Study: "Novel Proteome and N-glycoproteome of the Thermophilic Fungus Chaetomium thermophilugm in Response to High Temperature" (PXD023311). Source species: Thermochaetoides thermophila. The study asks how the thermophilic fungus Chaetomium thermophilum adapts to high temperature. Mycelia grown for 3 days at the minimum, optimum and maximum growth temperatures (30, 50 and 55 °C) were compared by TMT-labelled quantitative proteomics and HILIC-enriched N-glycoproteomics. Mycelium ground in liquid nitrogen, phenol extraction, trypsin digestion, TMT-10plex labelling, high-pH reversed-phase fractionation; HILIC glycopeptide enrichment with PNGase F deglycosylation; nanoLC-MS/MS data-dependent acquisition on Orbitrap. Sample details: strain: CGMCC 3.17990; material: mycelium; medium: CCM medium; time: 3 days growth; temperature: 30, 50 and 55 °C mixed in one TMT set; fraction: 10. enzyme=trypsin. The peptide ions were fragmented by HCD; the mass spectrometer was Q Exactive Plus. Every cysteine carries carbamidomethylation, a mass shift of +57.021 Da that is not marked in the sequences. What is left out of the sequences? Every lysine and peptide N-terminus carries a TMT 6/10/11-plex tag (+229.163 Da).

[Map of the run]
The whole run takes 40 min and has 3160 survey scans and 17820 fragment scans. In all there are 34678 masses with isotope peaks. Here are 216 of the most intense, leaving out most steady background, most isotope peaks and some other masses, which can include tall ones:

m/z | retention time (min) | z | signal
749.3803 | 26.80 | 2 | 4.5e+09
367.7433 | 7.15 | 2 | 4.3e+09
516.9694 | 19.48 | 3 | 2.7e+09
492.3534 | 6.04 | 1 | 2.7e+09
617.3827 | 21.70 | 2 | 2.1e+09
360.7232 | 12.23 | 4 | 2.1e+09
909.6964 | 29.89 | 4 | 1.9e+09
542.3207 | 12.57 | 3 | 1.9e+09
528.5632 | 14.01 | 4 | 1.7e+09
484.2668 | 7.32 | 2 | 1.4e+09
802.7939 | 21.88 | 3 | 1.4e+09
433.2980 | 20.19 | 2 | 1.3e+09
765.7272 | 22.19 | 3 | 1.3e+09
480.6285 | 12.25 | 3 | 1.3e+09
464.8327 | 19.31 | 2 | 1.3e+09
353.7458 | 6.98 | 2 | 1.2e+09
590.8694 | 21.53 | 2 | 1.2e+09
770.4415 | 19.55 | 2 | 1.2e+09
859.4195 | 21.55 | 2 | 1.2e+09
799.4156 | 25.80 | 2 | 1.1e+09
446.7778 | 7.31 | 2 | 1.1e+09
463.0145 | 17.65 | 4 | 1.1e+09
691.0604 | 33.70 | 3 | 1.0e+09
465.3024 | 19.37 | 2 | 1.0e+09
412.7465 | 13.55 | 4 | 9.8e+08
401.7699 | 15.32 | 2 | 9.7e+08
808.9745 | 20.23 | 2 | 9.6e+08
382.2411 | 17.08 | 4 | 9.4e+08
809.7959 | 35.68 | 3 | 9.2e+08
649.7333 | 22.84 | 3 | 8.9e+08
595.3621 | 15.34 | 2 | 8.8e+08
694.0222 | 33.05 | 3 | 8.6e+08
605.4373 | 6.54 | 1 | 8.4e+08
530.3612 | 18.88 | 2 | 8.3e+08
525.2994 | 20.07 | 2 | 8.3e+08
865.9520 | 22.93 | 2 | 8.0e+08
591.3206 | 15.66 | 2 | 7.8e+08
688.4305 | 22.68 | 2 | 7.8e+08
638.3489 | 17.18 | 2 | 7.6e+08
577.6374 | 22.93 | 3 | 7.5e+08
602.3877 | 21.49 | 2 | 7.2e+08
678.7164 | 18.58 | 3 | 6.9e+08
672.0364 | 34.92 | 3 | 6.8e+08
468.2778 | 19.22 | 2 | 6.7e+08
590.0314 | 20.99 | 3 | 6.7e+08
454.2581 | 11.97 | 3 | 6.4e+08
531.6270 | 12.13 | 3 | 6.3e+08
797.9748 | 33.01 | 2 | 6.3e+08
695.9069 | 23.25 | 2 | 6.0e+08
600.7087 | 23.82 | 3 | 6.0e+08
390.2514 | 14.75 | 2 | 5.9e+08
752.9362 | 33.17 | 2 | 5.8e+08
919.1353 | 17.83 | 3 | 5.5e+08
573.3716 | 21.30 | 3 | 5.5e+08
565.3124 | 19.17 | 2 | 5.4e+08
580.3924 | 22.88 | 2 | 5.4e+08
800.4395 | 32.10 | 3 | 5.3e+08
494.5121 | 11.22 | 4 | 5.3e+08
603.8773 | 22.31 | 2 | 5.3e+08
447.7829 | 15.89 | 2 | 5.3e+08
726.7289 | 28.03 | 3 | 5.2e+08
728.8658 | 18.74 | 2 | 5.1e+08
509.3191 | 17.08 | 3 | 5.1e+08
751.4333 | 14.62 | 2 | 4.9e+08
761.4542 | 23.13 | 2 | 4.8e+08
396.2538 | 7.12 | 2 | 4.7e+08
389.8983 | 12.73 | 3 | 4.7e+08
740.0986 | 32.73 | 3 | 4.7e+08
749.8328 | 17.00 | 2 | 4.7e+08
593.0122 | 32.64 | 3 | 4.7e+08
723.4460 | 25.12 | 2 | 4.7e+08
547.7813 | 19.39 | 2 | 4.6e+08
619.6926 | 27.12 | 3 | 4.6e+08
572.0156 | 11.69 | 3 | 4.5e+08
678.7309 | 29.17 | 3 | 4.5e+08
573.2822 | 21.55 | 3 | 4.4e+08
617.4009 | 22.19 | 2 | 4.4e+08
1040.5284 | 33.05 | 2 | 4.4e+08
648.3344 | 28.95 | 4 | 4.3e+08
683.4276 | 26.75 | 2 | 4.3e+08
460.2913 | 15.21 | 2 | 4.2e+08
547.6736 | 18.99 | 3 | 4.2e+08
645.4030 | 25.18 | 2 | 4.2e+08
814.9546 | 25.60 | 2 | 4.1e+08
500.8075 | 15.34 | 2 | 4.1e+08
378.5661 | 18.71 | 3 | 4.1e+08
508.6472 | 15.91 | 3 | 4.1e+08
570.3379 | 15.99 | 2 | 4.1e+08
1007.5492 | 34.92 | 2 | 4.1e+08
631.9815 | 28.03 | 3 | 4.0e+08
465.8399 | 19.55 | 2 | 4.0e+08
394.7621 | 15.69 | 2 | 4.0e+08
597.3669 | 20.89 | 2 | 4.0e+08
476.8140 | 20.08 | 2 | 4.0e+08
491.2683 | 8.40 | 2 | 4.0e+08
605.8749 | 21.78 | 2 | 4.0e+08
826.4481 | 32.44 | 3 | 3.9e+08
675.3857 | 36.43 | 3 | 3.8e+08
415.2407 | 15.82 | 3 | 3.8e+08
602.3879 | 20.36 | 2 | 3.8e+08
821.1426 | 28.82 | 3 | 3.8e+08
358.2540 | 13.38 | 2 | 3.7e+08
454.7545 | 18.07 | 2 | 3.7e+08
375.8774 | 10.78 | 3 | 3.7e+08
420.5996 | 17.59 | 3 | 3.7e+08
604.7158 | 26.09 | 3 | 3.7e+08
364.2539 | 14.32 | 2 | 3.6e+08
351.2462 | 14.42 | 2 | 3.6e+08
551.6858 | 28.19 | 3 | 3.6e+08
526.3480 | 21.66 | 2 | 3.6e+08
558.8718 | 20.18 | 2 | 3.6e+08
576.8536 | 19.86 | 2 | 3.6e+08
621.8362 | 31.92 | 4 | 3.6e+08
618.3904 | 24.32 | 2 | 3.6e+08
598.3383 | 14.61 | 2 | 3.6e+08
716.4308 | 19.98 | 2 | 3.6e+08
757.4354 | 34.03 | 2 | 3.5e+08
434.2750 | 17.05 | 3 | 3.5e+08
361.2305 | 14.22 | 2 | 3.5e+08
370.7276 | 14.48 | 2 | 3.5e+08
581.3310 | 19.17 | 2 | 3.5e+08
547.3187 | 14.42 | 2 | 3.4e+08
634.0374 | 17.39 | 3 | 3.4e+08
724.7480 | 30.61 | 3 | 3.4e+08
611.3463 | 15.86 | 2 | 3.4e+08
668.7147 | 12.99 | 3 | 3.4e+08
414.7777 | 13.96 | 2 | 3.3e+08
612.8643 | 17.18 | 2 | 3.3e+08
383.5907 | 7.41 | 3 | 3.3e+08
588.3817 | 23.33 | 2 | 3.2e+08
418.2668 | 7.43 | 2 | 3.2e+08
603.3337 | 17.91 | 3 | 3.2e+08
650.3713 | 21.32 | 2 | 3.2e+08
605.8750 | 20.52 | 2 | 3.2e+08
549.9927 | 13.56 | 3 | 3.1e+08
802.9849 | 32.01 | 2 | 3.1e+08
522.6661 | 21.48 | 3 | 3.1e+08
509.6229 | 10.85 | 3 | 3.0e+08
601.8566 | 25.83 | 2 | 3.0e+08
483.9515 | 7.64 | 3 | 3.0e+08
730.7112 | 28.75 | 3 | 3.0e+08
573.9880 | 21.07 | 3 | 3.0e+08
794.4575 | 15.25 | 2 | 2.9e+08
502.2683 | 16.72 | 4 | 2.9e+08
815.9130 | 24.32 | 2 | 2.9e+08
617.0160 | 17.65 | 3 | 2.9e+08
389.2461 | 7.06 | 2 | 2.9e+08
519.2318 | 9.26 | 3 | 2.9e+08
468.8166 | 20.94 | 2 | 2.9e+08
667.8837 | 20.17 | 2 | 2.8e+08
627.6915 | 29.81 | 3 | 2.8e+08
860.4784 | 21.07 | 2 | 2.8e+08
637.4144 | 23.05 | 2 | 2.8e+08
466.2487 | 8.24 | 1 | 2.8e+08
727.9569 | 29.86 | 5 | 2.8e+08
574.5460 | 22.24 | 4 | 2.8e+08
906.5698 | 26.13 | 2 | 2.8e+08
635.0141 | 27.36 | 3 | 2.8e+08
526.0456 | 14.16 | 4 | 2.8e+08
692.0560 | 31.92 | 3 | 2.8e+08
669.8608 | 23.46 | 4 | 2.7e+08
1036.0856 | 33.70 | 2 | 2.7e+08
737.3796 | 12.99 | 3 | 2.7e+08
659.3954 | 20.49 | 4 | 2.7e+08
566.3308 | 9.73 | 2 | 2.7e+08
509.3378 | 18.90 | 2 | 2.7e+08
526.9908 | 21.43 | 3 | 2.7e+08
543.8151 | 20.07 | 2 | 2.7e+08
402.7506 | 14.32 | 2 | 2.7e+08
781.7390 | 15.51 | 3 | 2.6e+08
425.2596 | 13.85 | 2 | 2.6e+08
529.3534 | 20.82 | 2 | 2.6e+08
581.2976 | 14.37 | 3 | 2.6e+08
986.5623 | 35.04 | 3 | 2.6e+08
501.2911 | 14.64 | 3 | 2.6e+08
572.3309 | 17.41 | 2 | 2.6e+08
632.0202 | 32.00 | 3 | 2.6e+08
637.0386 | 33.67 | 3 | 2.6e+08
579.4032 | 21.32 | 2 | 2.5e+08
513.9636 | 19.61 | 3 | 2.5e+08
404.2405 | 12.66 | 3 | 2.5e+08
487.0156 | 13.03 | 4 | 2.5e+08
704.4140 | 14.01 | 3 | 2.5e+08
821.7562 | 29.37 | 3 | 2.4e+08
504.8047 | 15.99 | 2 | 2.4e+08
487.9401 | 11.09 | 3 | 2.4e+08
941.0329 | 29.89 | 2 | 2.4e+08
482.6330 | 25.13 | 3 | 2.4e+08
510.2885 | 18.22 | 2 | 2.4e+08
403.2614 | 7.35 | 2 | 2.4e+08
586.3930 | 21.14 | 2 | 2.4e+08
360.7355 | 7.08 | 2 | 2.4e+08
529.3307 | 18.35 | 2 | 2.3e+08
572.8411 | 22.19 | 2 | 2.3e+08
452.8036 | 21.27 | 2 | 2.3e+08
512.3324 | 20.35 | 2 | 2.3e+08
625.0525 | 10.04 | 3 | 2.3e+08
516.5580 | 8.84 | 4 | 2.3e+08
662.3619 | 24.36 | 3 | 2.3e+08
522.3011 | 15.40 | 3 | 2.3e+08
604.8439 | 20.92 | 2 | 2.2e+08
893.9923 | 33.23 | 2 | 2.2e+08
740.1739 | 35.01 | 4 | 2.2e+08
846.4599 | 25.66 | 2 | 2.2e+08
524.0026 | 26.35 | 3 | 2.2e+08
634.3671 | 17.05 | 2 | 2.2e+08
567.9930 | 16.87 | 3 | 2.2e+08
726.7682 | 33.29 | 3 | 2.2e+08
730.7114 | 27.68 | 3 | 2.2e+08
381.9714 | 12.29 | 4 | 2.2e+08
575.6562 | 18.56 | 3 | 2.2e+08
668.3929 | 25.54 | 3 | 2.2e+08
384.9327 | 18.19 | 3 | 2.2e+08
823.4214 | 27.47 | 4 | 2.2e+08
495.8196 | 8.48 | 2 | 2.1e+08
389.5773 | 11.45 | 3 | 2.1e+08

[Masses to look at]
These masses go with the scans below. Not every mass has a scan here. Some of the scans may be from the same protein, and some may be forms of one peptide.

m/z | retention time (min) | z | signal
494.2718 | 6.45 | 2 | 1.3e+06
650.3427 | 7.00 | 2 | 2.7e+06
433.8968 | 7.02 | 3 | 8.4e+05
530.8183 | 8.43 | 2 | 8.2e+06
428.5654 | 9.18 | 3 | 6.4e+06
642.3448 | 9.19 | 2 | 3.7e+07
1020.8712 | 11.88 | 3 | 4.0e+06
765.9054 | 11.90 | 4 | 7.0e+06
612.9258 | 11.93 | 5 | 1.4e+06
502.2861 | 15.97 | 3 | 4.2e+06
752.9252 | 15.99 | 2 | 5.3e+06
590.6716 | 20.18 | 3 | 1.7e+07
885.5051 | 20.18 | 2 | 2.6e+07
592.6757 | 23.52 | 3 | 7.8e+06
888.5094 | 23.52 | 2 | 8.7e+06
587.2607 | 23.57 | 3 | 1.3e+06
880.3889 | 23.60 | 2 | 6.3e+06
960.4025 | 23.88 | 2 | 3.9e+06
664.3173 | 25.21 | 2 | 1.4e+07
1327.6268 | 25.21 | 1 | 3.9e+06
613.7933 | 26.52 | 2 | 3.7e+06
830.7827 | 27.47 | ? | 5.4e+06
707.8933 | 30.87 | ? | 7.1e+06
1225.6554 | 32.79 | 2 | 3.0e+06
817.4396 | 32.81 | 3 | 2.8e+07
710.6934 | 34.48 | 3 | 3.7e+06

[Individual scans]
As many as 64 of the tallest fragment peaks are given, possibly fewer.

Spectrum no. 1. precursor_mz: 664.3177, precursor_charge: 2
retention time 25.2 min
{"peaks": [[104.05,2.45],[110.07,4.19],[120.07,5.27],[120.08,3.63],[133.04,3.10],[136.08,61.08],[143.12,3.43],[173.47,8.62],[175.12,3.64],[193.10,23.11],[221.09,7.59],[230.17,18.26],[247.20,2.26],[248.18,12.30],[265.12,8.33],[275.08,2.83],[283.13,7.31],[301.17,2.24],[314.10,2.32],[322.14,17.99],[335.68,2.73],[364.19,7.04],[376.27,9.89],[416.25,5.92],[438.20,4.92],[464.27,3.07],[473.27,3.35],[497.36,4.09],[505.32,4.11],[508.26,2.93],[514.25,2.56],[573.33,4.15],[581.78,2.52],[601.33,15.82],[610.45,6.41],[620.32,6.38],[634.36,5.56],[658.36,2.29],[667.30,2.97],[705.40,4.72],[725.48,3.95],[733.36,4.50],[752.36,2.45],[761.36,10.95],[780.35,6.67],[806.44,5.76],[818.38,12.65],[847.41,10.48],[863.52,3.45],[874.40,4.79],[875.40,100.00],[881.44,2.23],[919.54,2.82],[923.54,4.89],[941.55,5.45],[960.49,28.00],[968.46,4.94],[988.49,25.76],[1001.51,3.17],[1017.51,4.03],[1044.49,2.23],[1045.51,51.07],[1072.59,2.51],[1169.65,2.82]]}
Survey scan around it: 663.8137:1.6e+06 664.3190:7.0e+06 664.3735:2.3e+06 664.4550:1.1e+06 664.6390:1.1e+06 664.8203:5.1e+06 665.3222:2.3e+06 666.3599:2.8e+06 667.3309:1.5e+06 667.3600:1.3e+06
Leading candidate: WGQCGGIGYT (prob. 0.99)
Fragment matches: y1 120.07, immonium C(cam) 133.04, immonium Y 136.08, internal-GY-28 193.10, internal-GY 221.09, whole tag 230.17, y2-18 265.12, internal-CGG 275.08, y2 283.13, y3-18 322.14, b1 416.25, b2 473.27, a3 573.33, b3 601.33, a4 733.36, b4 761.36, b5 818.38, a6 847.41, b6 875.40, a7 960.49, b7 988.49, a8 1017.51, b8 1045.51

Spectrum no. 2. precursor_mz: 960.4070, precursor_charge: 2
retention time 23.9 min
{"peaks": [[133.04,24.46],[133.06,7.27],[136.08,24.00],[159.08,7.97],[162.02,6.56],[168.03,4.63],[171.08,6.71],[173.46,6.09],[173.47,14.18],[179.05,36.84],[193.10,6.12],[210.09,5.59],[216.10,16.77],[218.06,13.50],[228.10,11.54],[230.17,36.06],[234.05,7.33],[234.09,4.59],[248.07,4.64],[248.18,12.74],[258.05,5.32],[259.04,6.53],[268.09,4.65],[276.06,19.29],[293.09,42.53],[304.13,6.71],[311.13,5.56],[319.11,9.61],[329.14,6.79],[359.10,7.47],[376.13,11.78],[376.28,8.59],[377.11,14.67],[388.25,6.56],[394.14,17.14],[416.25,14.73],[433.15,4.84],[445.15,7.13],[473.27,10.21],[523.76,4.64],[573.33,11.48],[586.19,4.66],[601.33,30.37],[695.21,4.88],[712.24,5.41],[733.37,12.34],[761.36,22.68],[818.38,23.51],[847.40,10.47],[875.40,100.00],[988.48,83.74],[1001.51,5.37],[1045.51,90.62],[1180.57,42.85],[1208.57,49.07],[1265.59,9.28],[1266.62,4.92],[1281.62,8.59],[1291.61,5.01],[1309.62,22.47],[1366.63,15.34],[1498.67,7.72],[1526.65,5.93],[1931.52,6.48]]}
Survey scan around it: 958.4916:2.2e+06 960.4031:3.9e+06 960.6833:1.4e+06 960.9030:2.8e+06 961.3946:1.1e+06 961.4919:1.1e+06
Against scan 1, this peptide measures about 592.18 Da heavier. The peaks in common include that scan's b1, b2, b3, b4, b5, b6, b7 and b8. Shifted by that mass: scan 1's y1 to 712.24 (y6 here).
Leading candidate: WGQCGGIGYTGCTNC (prob. 0.99)
Fragment matches: immonium C(cam) 133.04, immonium Y 136.08, internal-TG 159.08, y1 179.05, internal-TN 216.10, internal-CG 218.06, whole tag 230.17, y2-17 276.06, y2 293.09, internal-TGC 319.11, y3-18 376.13, y3-17 377.11, a1 388.25, y3 394.14, b1 416.25, internal-GCTN 433.15, b2 473.27, a3 573.33, b3 601.33, y6-17 695.21, y6 712.24, a4 733.37, b4 761.36, b5 818.38, a6 847.40, b6 875.40, b7 988.48, b8 1045.51, a9 1180.57, b9 1208.57, a10 1281.62, b10-18 1291.61, b10 1309.62, b11 1366.63

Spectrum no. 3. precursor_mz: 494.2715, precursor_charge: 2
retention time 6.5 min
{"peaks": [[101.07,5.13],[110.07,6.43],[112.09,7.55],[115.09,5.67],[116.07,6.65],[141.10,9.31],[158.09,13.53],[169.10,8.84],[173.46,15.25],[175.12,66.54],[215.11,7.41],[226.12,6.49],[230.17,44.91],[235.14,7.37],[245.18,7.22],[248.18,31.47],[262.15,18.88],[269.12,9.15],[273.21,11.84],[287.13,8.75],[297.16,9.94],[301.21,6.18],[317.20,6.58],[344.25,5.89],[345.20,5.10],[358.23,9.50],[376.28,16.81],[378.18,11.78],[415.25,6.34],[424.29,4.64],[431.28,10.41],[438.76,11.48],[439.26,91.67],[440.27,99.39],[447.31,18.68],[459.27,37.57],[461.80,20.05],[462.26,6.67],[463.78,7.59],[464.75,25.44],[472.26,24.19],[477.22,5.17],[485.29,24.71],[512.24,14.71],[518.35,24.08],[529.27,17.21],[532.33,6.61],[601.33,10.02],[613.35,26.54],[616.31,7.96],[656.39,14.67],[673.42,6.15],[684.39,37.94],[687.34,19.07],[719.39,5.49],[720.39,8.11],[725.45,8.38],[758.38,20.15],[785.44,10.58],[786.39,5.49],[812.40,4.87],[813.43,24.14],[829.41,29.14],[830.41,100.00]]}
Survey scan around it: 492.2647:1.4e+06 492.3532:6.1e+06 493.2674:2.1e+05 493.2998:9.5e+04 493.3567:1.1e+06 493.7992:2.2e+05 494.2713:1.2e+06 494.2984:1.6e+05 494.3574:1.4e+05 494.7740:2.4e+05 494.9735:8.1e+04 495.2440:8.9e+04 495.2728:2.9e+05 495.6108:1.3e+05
Leading candidate: AGTPGAER (prob. 0.99)
Fragment matches: immonium R-17 112.09, y1-17 158.09, y1 175.12, internal-PGA 226.12, whole tag 230.17, a1 273.21, y2-17 287.13, b1 301.21, b2 358.23, a3 431.28, b3 459.27, y5-17 512.24, y5 529.27, b5 613.35, a6 656.39, b6 684.39, y7 687.34, a7 785.44, b7 813.43

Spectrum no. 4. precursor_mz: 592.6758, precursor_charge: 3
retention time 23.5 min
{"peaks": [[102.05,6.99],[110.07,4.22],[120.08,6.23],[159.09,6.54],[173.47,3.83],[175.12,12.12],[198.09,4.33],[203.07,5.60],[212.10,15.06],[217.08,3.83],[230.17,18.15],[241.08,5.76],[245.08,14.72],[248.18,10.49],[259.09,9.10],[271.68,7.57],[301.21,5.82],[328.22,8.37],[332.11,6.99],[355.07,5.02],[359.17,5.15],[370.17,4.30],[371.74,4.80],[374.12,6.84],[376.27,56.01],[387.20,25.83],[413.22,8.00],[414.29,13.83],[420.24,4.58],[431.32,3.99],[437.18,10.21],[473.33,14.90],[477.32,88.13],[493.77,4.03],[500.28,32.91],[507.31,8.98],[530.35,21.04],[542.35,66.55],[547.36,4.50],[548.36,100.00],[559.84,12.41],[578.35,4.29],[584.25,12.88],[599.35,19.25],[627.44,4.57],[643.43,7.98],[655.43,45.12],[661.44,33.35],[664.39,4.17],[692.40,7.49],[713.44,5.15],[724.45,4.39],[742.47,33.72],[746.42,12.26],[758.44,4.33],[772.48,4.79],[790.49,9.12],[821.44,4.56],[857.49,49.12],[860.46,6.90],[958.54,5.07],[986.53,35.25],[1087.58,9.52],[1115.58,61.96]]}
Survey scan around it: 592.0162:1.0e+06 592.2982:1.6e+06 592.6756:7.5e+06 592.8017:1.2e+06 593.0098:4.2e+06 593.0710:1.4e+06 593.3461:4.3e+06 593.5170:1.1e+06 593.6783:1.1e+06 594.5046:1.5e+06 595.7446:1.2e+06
Leading candidate: ALQLSDEELATK (prob. 0.99)
Fragment matches: immonium E 102.05, internal-SD 203.07, internal-DE-28 217.08, whole tag 230.17, internal-EE-18 241.08, internal-DE 245.08, internal-EE 259.09, b1 301.21, internal-SDE 332.11, internal-DEE 374.12, y1 376.27, b2 414.29, y2 477.32, y3-18 530.35, b3 542.35, y3 548.36, a4 627.44, y4-18 643.43, b4 655.43, y4 661.44, b5-18 724.45, b5 742.47, y5-18 772.48, y5 790.49, b6 857.49, a7 958.54, b7 986.53, a8 1087.58, b8 1115.58

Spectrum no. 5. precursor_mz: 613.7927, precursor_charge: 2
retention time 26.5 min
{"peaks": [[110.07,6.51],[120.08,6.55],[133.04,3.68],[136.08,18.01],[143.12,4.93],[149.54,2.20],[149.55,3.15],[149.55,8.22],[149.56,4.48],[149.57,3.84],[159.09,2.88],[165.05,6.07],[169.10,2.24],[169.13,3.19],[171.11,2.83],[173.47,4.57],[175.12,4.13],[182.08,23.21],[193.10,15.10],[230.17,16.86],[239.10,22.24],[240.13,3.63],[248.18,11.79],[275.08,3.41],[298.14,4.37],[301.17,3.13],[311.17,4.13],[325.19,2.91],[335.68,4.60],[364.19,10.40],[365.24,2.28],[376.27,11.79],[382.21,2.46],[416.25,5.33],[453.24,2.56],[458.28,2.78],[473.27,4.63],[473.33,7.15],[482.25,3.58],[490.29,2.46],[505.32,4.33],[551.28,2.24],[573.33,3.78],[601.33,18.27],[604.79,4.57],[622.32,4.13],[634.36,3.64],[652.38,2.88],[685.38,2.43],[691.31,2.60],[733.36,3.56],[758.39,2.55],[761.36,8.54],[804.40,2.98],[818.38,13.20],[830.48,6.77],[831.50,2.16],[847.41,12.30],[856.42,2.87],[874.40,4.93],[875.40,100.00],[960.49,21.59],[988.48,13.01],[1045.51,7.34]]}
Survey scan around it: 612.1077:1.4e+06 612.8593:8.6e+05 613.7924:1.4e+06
Compared with scan 1, this peptide measures about 101.05 Da lighter. Recurring here: that scan's b1, b2, b3, b4, b5, b6, b7 and b8. Moved by the same mass: that scan's y2 to 182.08 (y1 here).
Leading candidate: WGQCGGIGY (prob. 0.99)
Fragment matches: immonium C(cam) 133.04, immonium Y 136.08, internal-GI-28 143.12, immonium W 159.09, internal-GI 171.11, y1 182.08, whole tag 230.17, y2 239.10, internal-CGG 275.08, b1 416.25, b2 473.27, a3 573.33, b3 601.33, prec-18^2+ 604.79, a4 733.36, b4 761.36, b5 818.38, a6 847.41, b6 875.40, a7 960.49, b7 988.48, b8 1045.51

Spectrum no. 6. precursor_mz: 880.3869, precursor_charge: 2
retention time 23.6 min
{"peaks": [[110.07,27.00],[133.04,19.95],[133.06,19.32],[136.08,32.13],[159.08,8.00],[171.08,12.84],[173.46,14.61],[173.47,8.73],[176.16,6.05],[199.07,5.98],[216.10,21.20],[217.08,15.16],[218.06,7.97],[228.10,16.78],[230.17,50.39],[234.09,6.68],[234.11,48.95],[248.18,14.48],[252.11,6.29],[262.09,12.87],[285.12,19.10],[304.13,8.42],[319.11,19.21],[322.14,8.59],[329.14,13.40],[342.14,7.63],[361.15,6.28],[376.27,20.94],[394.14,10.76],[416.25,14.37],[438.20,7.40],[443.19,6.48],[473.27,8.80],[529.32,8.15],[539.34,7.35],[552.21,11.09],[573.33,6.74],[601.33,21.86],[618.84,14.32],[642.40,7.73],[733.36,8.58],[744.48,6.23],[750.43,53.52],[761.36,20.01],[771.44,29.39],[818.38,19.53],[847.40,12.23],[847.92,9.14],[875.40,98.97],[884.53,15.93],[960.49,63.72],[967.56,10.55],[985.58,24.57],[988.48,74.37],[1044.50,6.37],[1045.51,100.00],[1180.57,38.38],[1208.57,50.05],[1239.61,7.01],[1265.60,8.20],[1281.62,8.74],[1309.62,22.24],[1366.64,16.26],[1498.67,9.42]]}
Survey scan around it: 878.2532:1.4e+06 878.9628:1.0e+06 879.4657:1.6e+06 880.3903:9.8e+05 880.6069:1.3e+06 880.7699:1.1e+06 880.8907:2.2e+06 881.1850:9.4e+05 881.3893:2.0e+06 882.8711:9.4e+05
Relative to scan 2, the neutral mass is about 160.04 Da lighter. Shared peaks include that scan's b4, b5, b6, b7, b8, b9, b10 and b11. Moved by the same mass: scan 2's y6 to 552.21 (y5 here).
Leading candidate: WGQCGGIGYTGCTN (prob. 0.99)
Fragment matches: immonium C(cam) 133.04, y1 133.06, immonium Y 136.08, internal-TG 159.08, y2-18 216.10, y2-17 217.08, internal-CG 218.06, whole tag 230.17, internal-CT-28 234.09, y2 234.11, internal-CT 262.09, internal-GYT-18 304.13, internal-TGC 319.11, internal-GYT 322.14, y3 394.14, b1 416.25, b2 473.27, y5 552.21, a3 573.33, b3 601.33, a4 733.36, b4 761.36, b5 818.38, a6 847.40, b6 875.40, a7 960.49, b7 988.48, b8 1045.51, a9 1180.57, b9 1208.57, a10 1281.62, b10 1309.62, b11 1366.64

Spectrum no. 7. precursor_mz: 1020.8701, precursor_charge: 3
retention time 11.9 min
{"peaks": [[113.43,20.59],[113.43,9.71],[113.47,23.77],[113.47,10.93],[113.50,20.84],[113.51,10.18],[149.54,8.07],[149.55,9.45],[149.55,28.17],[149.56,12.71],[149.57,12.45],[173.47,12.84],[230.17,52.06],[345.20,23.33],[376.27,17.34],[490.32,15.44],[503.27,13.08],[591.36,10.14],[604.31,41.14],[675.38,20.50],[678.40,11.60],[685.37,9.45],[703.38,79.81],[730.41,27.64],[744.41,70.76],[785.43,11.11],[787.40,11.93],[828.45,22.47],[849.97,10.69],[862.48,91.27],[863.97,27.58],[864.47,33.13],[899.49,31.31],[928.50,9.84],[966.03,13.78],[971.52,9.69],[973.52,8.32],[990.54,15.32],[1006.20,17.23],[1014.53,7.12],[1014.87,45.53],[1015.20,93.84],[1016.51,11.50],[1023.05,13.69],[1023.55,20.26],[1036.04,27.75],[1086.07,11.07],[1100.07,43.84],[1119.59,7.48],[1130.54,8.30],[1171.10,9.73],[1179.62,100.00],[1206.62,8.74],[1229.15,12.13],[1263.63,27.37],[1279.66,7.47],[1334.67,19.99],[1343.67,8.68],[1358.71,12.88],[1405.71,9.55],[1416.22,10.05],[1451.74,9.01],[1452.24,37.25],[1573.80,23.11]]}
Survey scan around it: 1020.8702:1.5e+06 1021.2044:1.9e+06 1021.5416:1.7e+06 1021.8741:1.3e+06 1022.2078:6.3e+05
Leading candidate: DGTTVPSENKPAAAGSEQPSSTNK (prob. 0.99)
Fragment matches: whole tag 230.17, b1 345.20, y1 376.27, y2 490.32, b3 503.27, y3 591.36, b4 604.31, a5 675.38, y4 678.40, b5-18 685.37, b5 703.38, b10^2+ 744.41, internal-PSENK 785.43, y14^2+ 787.40, b12^2+ 828.45, y6 862.48, b13^2+ 863.97, b13^2+ iso1 864.47, b14^2+ 899.49, y15^2+ 966.03, b16^2+ 971.52, y7-17 973.52, y7 990.54, y16-17^2+ 1014.53, prec-18^3+ 1014.87, prec-17^3+ 1015.20, b8 1016.51, y16^2+ 1023.05, y16^2+ iso1 1023.55, b17^2+ 1036.04, b18^2+ 1100.07, y8 1119.59, b9 1130.54, y19-17^2+ 1171.10, y19^2+ 1179.62, y9 1206.62, y20^2+ 1229.15, y10 1263.63, y21^2+ 1279.66, y11 1334.67, y23^2+ 1358.71, y12 1405.71, y14 1573.80

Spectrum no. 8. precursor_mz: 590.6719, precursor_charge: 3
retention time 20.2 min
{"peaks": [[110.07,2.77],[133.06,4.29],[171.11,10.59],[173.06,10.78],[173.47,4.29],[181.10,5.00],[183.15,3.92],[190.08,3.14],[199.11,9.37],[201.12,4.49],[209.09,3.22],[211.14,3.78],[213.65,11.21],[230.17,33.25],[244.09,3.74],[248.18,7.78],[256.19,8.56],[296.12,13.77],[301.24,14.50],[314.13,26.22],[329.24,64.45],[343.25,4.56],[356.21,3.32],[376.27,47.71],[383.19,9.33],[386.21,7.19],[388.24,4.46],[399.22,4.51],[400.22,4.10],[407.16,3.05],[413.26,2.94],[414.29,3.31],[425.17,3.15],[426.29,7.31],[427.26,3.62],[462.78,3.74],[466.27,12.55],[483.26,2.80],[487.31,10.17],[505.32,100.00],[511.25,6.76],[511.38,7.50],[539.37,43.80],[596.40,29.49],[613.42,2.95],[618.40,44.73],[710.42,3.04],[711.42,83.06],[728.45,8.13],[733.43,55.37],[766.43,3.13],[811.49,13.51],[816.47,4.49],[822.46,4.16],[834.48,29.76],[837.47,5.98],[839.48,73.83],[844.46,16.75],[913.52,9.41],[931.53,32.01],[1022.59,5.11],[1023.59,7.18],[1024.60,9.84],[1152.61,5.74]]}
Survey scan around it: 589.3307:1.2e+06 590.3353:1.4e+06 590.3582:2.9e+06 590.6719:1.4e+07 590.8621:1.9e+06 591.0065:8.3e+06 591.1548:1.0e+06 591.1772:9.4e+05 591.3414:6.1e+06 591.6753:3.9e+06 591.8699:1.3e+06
Leading candidate: VPIGDQPTDIEK (prob. 0.99)
Fragment matches: internal-IG 171.11, internal-GD 173.06, internal-PT-18 181.10, internal-PI-28 183.15, internal-PT 199.11, internal-PI 211.14, whole tag 230.17, internal-DQ 244.09, internal-PTD-18 296.12, a1 301.24, internal-PTD 314.13, b1 329.24, y1 376.27, internal-PIGD 383.19, b2 426.29, y6^2+ 466.27, y2-18 487.31, y2 505.32, internal-PIGDQ 511.25, a3 511.38, b3 539.37, b4 596.40, y3 618.40, b5 711.42, y4 733.43, a6 811.49, y5-18 816.47, b6-17 822.46, y5 834.48, b6 839.48, y6-18 913.52, y6 931.53, b9 1152.61

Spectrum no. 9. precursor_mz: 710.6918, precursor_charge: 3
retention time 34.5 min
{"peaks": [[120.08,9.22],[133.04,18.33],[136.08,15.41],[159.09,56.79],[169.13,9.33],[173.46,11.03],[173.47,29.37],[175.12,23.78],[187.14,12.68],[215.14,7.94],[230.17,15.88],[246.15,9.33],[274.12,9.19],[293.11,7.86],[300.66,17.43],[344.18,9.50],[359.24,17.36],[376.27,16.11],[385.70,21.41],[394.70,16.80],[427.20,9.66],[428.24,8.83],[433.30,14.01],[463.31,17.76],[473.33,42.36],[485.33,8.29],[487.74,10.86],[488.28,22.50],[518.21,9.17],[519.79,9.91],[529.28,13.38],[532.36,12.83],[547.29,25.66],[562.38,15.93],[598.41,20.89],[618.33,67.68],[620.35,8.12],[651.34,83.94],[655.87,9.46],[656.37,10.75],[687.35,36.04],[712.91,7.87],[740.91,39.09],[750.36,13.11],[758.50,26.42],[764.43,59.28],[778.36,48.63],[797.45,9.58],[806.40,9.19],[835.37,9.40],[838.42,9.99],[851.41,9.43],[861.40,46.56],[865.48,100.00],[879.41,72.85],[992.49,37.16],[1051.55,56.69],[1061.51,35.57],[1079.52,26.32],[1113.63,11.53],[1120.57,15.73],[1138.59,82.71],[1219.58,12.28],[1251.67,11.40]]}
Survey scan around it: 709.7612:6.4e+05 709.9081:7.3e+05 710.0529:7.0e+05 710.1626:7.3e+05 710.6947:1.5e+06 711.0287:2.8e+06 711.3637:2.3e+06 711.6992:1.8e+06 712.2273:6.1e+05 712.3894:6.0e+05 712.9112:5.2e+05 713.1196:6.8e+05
Leading candidate: DTTACTLSWTIYELAR (prob. 0.99)
Fragment matches: immonium C(cam) 133.04, immonium Y 136.08, immonium W 159.09, y1 175.12, internal-TL-28 187.14, internal-TL 215.14, whole tag 230.17, y2 246.15, internal-SW 274.12, internal-YE 293.11, y3 359.24, y4 488.28, b3-18 529.28, b3 547.29, b4 618.33, y5 651.34, a5 750.36, y6 764.43, b5 778.36, a6 851.41, b6-18 861.40, y7 865.48, b6 879.41, b7 992.49, y8 1051.55, b8-18 1061.51, b8 1079.52, y9-18 1120.57, y9 1138.59, y10 1251.67

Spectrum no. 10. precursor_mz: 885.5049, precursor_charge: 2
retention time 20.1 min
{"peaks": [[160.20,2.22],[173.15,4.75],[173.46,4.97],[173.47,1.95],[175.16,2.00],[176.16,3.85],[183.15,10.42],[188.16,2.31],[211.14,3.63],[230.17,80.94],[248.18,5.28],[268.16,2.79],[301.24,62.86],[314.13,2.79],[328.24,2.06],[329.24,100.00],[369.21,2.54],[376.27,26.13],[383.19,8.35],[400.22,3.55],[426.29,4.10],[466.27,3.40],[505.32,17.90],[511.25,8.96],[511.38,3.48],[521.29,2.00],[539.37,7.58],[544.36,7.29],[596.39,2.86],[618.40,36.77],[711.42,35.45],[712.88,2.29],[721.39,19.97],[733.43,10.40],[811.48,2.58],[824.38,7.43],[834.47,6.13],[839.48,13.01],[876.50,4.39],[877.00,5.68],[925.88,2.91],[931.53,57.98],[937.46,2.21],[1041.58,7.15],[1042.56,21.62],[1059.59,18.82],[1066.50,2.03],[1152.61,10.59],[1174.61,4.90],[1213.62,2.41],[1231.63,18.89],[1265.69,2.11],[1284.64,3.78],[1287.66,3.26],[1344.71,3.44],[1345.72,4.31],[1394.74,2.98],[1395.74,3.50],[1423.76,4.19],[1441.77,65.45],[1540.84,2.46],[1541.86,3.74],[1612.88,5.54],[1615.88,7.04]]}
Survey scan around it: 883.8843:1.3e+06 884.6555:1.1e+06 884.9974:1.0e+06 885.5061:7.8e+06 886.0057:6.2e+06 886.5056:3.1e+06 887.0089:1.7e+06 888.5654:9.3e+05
The same neutral mass as scan 8, at another charge and at about the same time. Recurring here: that scan's b9, y1, y2, y3, y4, y5, y6 and y6^2+.
Leading candidate: VPIGDQPTDIEK (prob. 0.99)
Fragment matches: internal-PI-28 183.15, internal-PI 211.14, whole tag 230.17, internal-PIG 268.16, a1 301.24, internal-PTD 314.13, b1 329.24, y1 376.27, internal-PIGD 383.19, b2 426.29, y6^2+ 466.27, y2 505.32, internal-PIGDQ 511.25, a3 511.38, y7-18^2+ 521.29, b3 539.37, b4 596.39, y3 618.40, b5 711.42, y11-17^2+ 712.88, y11^2+ 721.39, y4 733.43, a6 811.48, y5 834.47, b6 839.48, prec-18^2+ 876.50, prec-17^2+ 877.00, y6 931.53, y7-18 1041.58, y7-17 1042.56, y7 1059.59, b9 1152.61, y8 1174.61, y9-18 1213.62, y9 1231.63, b10 1265.69, y10 1344.71, y10 iso1 1345.72, b11 1394.74, b11 iso1 1395.74, y11-18 1423.76, y11 1441.77

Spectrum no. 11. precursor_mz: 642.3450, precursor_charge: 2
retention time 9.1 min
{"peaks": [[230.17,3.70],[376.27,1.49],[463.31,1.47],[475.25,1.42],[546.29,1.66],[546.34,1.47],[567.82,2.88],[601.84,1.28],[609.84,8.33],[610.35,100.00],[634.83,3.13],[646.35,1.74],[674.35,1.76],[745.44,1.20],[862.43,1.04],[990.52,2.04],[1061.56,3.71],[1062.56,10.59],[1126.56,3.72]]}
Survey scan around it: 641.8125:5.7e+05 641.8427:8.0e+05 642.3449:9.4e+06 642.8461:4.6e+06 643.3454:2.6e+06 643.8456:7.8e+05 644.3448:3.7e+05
Leading candidate: GGMAQM(ox)SK (prob. 0.99)
Fragment matches: whole tag 230.17, y1 376.27, y2 463.31, b3 475.25, b4 546.29, y3-64 546.34, y3 610.35, a5 646.35, b5 674.35, y5-64 745.44

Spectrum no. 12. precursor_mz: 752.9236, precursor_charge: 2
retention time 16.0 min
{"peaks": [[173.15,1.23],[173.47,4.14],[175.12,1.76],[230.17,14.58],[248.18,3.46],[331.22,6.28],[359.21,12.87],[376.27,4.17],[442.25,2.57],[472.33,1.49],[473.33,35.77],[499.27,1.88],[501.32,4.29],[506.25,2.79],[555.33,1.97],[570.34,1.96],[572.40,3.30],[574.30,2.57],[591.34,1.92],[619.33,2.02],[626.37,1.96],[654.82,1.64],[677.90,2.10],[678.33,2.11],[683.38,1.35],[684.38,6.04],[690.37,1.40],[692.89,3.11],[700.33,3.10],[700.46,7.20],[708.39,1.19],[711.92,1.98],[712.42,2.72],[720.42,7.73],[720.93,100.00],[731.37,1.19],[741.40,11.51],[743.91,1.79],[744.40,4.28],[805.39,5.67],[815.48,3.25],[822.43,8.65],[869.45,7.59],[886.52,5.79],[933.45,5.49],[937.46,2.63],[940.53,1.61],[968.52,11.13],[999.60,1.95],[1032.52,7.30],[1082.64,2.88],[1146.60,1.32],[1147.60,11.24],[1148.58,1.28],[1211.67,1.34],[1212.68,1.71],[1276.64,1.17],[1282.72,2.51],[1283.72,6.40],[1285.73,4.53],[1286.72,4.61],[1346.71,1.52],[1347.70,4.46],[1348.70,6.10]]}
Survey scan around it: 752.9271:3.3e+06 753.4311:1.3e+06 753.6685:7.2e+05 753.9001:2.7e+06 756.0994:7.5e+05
Leading candidate: EM(ox)IADQVPK (prob. 0.99)
Fragment matches: whole tag 230.17, a1 331.22, b1 359.21, y1 376.27, b2-64 442.25, y2 473.33, b2 506.25, b3-64 555.33, y3 572.40, a3 591.34, b3 619.33, b4-64 626.37, b4 690.37, y4 700.46, prec-64^2+ 720.93, b5-64 741.40, prec-18^2+ 743.91, prec-17^2+ 744.40, b5 805.39, y5 815.48, b6-64 869.45, y6 886.52, b6 933.45, b7-64 968.52, y7 999.60, b7 1032.52, y8-64 1082.64

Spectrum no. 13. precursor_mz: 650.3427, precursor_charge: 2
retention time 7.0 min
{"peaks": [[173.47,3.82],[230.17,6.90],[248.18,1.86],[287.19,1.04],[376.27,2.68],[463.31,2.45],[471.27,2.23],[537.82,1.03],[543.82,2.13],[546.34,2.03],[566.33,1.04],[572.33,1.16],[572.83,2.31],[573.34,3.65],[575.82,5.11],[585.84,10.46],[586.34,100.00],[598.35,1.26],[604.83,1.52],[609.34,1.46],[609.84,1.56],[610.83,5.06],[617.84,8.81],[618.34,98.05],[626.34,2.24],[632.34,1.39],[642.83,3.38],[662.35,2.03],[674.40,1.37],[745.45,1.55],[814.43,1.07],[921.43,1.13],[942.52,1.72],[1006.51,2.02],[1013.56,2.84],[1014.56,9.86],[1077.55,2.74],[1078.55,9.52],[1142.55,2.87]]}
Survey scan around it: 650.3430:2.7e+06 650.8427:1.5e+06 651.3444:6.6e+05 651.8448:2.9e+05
Leading candidate: GGM(ox)AQM(ox)SK (prob. 0.90)
Fragment matches: whole tag 230.17, b1 287.19, y1 376.27, y2 463.31, y3-64 546.34, prec-64^2+ 618.34, b5-64 626.34, y4-64 674.40, y5-64 745.45

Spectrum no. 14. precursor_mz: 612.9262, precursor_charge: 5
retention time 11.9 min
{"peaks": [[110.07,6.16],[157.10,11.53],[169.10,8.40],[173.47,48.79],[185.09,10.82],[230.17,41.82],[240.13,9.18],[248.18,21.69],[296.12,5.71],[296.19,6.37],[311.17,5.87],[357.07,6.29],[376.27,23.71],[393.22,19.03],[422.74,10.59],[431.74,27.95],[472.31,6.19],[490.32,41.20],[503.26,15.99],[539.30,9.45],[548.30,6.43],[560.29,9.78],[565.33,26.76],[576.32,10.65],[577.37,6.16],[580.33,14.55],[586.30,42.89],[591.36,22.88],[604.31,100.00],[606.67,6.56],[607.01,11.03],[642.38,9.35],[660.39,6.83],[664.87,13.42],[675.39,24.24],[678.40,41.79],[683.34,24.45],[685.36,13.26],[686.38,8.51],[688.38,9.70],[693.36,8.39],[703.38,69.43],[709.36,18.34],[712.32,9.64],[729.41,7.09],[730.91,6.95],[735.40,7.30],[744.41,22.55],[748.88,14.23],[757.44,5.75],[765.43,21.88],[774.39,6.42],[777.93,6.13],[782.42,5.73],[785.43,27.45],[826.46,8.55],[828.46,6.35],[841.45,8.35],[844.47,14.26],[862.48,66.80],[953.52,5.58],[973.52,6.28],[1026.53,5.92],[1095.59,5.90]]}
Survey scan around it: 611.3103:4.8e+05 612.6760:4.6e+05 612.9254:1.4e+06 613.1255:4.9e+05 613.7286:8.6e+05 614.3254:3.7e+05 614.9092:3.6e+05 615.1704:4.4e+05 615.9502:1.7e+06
Same neutral mass as scan 7, at another charge and at about the same time. The peaks in common include that scan's b5, b10^2+, b12^2+, y1, y2, y3, y4 and y6.
Leading candidate: DGTTVPSENKPAAAGSEQPSSTNK (prob. 0.99)
Fragment matches: internal-PS-28 157.10, internal-PA 169.10, internal-PS 185.09, whole tag 230.17, internal-PAA 240.13, y3^2+ 296.19, internal-PAAA 311.17, y1 376.27, y6-18^2+ 422.74, y6^2+ 431.74, y2-18 472.31, y2 490.32, b3 503.26, a4 576.32, b4-18 586.30, y3 591.36, b4 604.31, y4-18 660.39, a5 675.39, y4 678.40, internal-SENK 688.38, b5 703.38, b10-18^2+ 735.40, b10^2+ 744.41, y5 765.43, b6-18 782.42, internal-PSENK 785.43, b12^2+ 828.46, y6-18 844.47, y6 862.48, y7-17 973.52

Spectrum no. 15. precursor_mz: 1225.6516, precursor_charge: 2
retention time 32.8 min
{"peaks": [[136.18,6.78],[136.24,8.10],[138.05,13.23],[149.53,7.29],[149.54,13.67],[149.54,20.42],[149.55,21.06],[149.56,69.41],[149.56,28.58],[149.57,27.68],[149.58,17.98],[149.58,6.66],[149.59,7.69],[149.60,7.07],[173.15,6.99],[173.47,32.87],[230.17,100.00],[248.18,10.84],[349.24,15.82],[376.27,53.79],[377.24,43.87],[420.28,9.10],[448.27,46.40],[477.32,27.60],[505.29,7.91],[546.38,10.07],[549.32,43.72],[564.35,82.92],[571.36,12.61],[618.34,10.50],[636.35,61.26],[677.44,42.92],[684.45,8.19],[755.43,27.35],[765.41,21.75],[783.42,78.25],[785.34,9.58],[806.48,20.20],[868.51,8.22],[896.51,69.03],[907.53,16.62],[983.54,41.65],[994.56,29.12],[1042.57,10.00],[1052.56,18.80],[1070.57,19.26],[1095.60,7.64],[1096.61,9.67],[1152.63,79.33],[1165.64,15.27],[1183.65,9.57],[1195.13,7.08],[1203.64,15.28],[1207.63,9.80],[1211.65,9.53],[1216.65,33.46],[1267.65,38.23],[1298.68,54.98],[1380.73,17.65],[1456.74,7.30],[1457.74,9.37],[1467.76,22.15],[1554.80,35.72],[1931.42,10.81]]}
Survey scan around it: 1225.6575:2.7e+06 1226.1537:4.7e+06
Leading candidate: FATSFISSIDGTSTEISTK (prob. 0.99)
Fragment matches: whole tag 230.17, a1 349.24, y1 376.27, b1 377.24, a2 420.28, b2 448.27, y2 477.32, b3 549.32, y3 564.35, b4-18 618.34, b4 636.35, y4 677.44, a5 755.43, b5-18 765.41, b5 783.42, y5 806.48, a6 868.51, b6 896.51, y6 907.53, b7 983.54, y7 994.56, a8 1042.57, b8-18 1052.56, b8 1070.57, y8 1095.60, y8 iso1 1096.61, y9 1152.63, b9-18 1165.64, b9 1183.65, prec-18^2+ 1216.65, y10 1267.65, b10 1298.68, y11 1380.73, b12 1456.74, b12 iso1 1457.74, y12 1467.76, y13 1554.80

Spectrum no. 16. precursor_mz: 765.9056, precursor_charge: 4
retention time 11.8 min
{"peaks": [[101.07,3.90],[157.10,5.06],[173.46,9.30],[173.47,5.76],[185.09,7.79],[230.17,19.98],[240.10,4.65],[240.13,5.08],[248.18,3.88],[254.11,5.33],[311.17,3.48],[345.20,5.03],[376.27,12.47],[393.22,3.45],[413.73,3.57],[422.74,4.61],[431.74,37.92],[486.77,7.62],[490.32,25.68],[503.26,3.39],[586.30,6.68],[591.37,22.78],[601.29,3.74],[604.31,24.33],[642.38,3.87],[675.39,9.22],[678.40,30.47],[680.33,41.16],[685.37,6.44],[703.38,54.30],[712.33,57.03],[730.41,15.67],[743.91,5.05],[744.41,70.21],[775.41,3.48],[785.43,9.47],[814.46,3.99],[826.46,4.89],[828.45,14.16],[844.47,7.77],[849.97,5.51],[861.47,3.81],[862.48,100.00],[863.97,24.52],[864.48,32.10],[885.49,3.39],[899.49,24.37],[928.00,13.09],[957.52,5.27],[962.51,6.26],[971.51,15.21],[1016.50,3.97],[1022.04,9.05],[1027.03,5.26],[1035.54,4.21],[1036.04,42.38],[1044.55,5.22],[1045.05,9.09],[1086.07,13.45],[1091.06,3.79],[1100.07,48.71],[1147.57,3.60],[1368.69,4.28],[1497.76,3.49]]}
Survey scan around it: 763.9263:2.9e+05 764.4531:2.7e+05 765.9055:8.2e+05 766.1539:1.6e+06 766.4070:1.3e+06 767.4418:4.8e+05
Same neutral mass as scan 14, at another charge and at about the same time. Shared peaks include that scan's b10^2+, b12^2+, y1, y2, y3, y4, y6 and y6^2+.
Leading candidate: DGTTVPSENKPAAAGSEQPSSTNK (prob. 0.99)
Fragment matches: immonium Q 101.07, internal-PS-28 157.10, internal-PS 185.09, whole tag 230.17, internal-PAA 240.13, internal-PAAA 311.17, b1 345.20, y1 376.27, y6-18^2+ 422.74, y6^2+ 431.74, y7-18^2+ 486.77, y2 490.32, b3 503.26, b4-18 586.30, y3 591.37, b4 604.31, a5 675.39, y4 678.40, b5-18 685.37, b5 703.38, b10^2+ 744.41, internal-PSENK 785.43, b12^2+ 828.45, y6-18 844.47, y6 862.48, b13^2+ 863.97, b13^2+ iso1 864.48, b14^2+ 899.49, b15^2+ 928.00, y15-17^2+ 957.52, b16-18^2+ 962.51, b16^2+ 971.51, b8 1016.50, b17-18^2+ 1027.03, b17^2+ 1036.04, b18-18^2+ 1091.06, b18^2+ 1100.07

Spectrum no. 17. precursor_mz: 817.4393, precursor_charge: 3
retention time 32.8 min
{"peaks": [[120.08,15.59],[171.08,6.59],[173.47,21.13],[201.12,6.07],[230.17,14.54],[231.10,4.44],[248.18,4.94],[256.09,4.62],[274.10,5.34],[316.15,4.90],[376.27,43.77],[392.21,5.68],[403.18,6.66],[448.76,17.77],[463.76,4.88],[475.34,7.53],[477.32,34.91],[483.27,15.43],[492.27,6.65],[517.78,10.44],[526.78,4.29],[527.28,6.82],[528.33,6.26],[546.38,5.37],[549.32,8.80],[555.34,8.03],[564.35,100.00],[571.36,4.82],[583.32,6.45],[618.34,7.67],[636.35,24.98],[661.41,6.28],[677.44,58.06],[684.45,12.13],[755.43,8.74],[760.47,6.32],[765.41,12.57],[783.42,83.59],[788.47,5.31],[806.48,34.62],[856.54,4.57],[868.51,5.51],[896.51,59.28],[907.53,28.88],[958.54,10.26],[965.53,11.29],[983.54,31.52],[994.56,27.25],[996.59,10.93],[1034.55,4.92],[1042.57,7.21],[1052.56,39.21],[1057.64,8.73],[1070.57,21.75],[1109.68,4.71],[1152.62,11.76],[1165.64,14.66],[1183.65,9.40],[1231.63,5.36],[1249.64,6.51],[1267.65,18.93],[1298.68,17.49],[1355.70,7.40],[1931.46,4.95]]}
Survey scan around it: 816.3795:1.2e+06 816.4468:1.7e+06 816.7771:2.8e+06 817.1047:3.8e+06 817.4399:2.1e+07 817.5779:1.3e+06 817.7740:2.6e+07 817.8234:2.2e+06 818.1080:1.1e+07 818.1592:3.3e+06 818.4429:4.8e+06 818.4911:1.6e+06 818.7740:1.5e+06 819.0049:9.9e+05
Same neutral mass as scan 15, at another charge and at about the same time. Shared peaks include that scan's y2, y3, y4, y5, y6, y7, y9 and y10.
Leading candidate: FATSFISSIDGTSTEISTK (prob. 0.99)
Fragment matches: immonium F 120.08, internal-IS 201.12, whole tag 230.17, internal-TE 231.10, internal-DGT-18 256.09, internal-DGT 274.10, internal-SID 316.15, y1 376.27, internal-SSID 403.18, y2 477.32, b3 549.32, y3 564.35, b4-18 618.34, b4 636.35, y4 677.44, a5 755.43, b5-18 765.41, b5 783.42, y5-18 788.47, y5 806.48, a6 868.51, b6 896.51, y6 907.53, b7-18 965.53, b7 983.54, y7 994.56, a8 1042.57, b8-18 1052.56, b8 1070.57, y9 1152.62, b9-18 1165.64, b9 1183.65, y10-18 1249.64, y10 1267.65, b10 1298.68, b11 1355.70

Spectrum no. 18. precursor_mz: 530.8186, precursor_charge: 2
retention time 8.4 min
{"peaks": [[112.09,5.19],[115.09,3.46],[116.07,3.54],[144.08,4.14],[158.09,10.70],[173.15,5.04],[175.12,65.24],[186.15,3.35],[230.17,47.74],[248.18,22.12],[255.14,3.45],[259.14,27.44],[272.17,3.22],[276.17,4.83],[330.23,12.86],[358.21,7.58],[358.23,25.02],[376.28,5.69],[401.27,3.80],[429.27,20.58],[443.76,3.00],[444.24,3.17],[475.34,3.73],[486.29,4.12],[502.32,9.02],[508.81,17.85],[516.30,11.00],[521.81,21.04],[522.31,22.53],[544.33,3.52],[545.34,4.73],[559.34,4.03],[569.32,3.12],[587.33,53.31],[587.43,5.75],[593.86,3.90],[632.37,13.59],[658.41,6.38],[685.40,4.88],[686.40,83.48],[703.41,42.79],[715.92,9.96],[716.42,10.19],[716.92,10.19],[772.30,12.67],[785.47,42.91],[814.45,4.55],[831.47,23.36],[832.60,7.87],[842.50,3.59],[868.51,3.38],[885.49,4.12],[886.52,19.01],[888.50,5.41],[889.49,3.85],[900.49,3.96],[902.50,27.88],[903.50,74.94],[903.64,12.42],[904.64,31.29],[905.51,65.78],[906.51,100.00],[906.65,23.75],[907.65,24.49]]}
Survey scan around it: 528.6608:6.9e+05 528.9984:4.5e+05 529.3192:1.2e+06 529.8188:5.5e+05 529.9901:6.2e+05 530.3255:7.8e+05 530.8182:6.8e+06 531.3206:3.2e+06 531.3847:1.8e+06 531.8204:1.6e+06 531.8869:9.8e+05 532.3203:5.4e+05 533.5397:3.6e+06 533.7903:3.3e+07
Leading candidate: QASAVVTR (prob. 0.99)
Fragment matches: immonium R-17 112.09, y1-17 158.09, y1 175.12, whole tag 230.17, y2-17 259.14, y2 276.17, a1 330.23, y3-17 358.21, b1 358.23, a2 401.27, b2 429.27, b3 516.30, prec-18^2+ 521.81, prec-17^2+ 522.31, y5 545.34, a4 559.34, b4-18 569.32, b4 587.33, y6 632.37, a5 658.41, y7-18 685.40, b5 686.40, y7 703.41, b6 785.47, b7-18 868.51, b7 886.52

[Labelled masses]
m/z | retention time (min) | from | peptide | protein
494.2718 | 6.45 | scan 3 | AGTPGAER | Glucanase (G0S477)
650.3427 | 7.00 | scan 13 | GGM(ox)AQM(ox)SK | Glucanase (G0S477)
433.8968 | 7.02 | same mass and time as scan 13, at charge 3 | GGM(ox)AQM(ox)SK | Glucanase (G0S477)
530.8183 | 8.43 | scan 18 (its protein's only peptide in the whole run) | QASAVVTR | RING-type E3 ubiquitin transferase (G0SGY6) (rests on one peptide)
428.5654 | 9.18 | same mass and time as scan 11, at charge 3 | GGMAQM(ox)SK | Glucanase (G0S477)
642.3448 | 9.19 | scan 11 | GGMAQM(ox)SK | Glucanase (G0S477)
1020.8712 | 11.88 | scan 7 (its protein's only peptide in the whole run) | DGTTVPSENKPAAAGSEQPSSTNK | Alpha-1,2-mannosyltransferase-like protein (G0S7Q1) (rests on one peptide)
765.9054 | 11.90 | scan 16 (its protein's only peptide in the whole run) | DGTTVPSENKPAAAGSEQPSSTNK | Alpha-1,2-mannosyltransferase-like protein (G0S7Q1) (rests on one peptide)
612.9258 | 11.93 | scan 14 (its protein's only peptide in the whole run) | DGTTVPSENKPAAAGSEQPSSTNK | Alpha-1,2-mannosyltransferase-like protein (G0S7Q1) (rests on one peptide)
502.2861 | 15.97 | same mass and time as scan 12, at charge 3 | EM(ox)IADQVPK | dynamin GTPase (G0SER5)
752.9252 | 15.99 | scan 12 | EM(ox)IADQVPK | dynamin GTPase (G0SER5)
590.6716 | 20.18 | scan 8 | VPIGDQPTDIEK | dynamin GTPase (G0SER5)
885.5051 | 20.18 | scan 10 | VPIGDQPTDIEK | dynamin GTPase (G0SER5)
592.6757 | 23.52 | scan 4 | ALQLSDEELATK | Uncharacterized protein (G0SCL9)
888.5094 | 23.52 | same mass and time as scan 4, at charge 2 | ALQLSDEELATK | Uncharacterized protein (G0SCL9)
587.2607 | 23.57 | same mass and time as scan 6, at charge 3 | WGQCGGIGYTGCTN | Glucanase (G0S477)
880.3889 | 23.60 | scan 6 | WGQCGGIGYTGCTN | Glucanase (G0S477)
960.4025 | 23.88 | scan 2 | WGQCGGIGYTGCTNC | Glucanase (G0S477)
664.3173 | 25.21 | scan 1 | WGQCGGIGYT | Glucanase (G0S477)
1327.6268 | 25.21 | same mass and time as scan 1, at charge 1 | WGQCGGIGYT | Glucanase (G0S477)
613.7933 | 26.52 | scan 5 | WGQCGGIGY | Glucanase (G0S477)
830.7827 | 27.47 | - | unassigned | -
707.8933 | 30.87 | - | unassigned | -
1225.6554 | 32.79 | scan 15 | FATSFISSIDGTSTEISTK | dynamin GTPase (G0SER5)
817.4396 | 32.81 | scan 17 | FATSFISSIDGTSTEISTK | dynamin GTPase (G0SER5)
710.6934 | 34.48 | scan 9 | DTTACTLSWTIYELAR | Uncharacterized protein (G0SCL9)

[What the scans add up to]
- Scans 1, 2, 3, 5, 6, 11 and 13: 6 peptides of Glucanase (CTHT_0031000, G0S477, Chaetomium thermophilum). These scans cover residues 370-377, 409-416 and 499-513 of its 530 residues.
- Scans 4 and 9: 2 peptides of Uncharacterized protein (CTHT_0057700, G0SCL9, Chaetomium thermophilum). These scans cover residues 284-295 and 331-346 of its 542 residues.
- Scans 8, 10, 12, 15 and 17: 3 peptides of dynamin GTPase (CTHT_0059440, G0SER5, Chaetomium thermophilum). These scans cover residues 148-159, 341-359 and 717-725 of its 788 residues.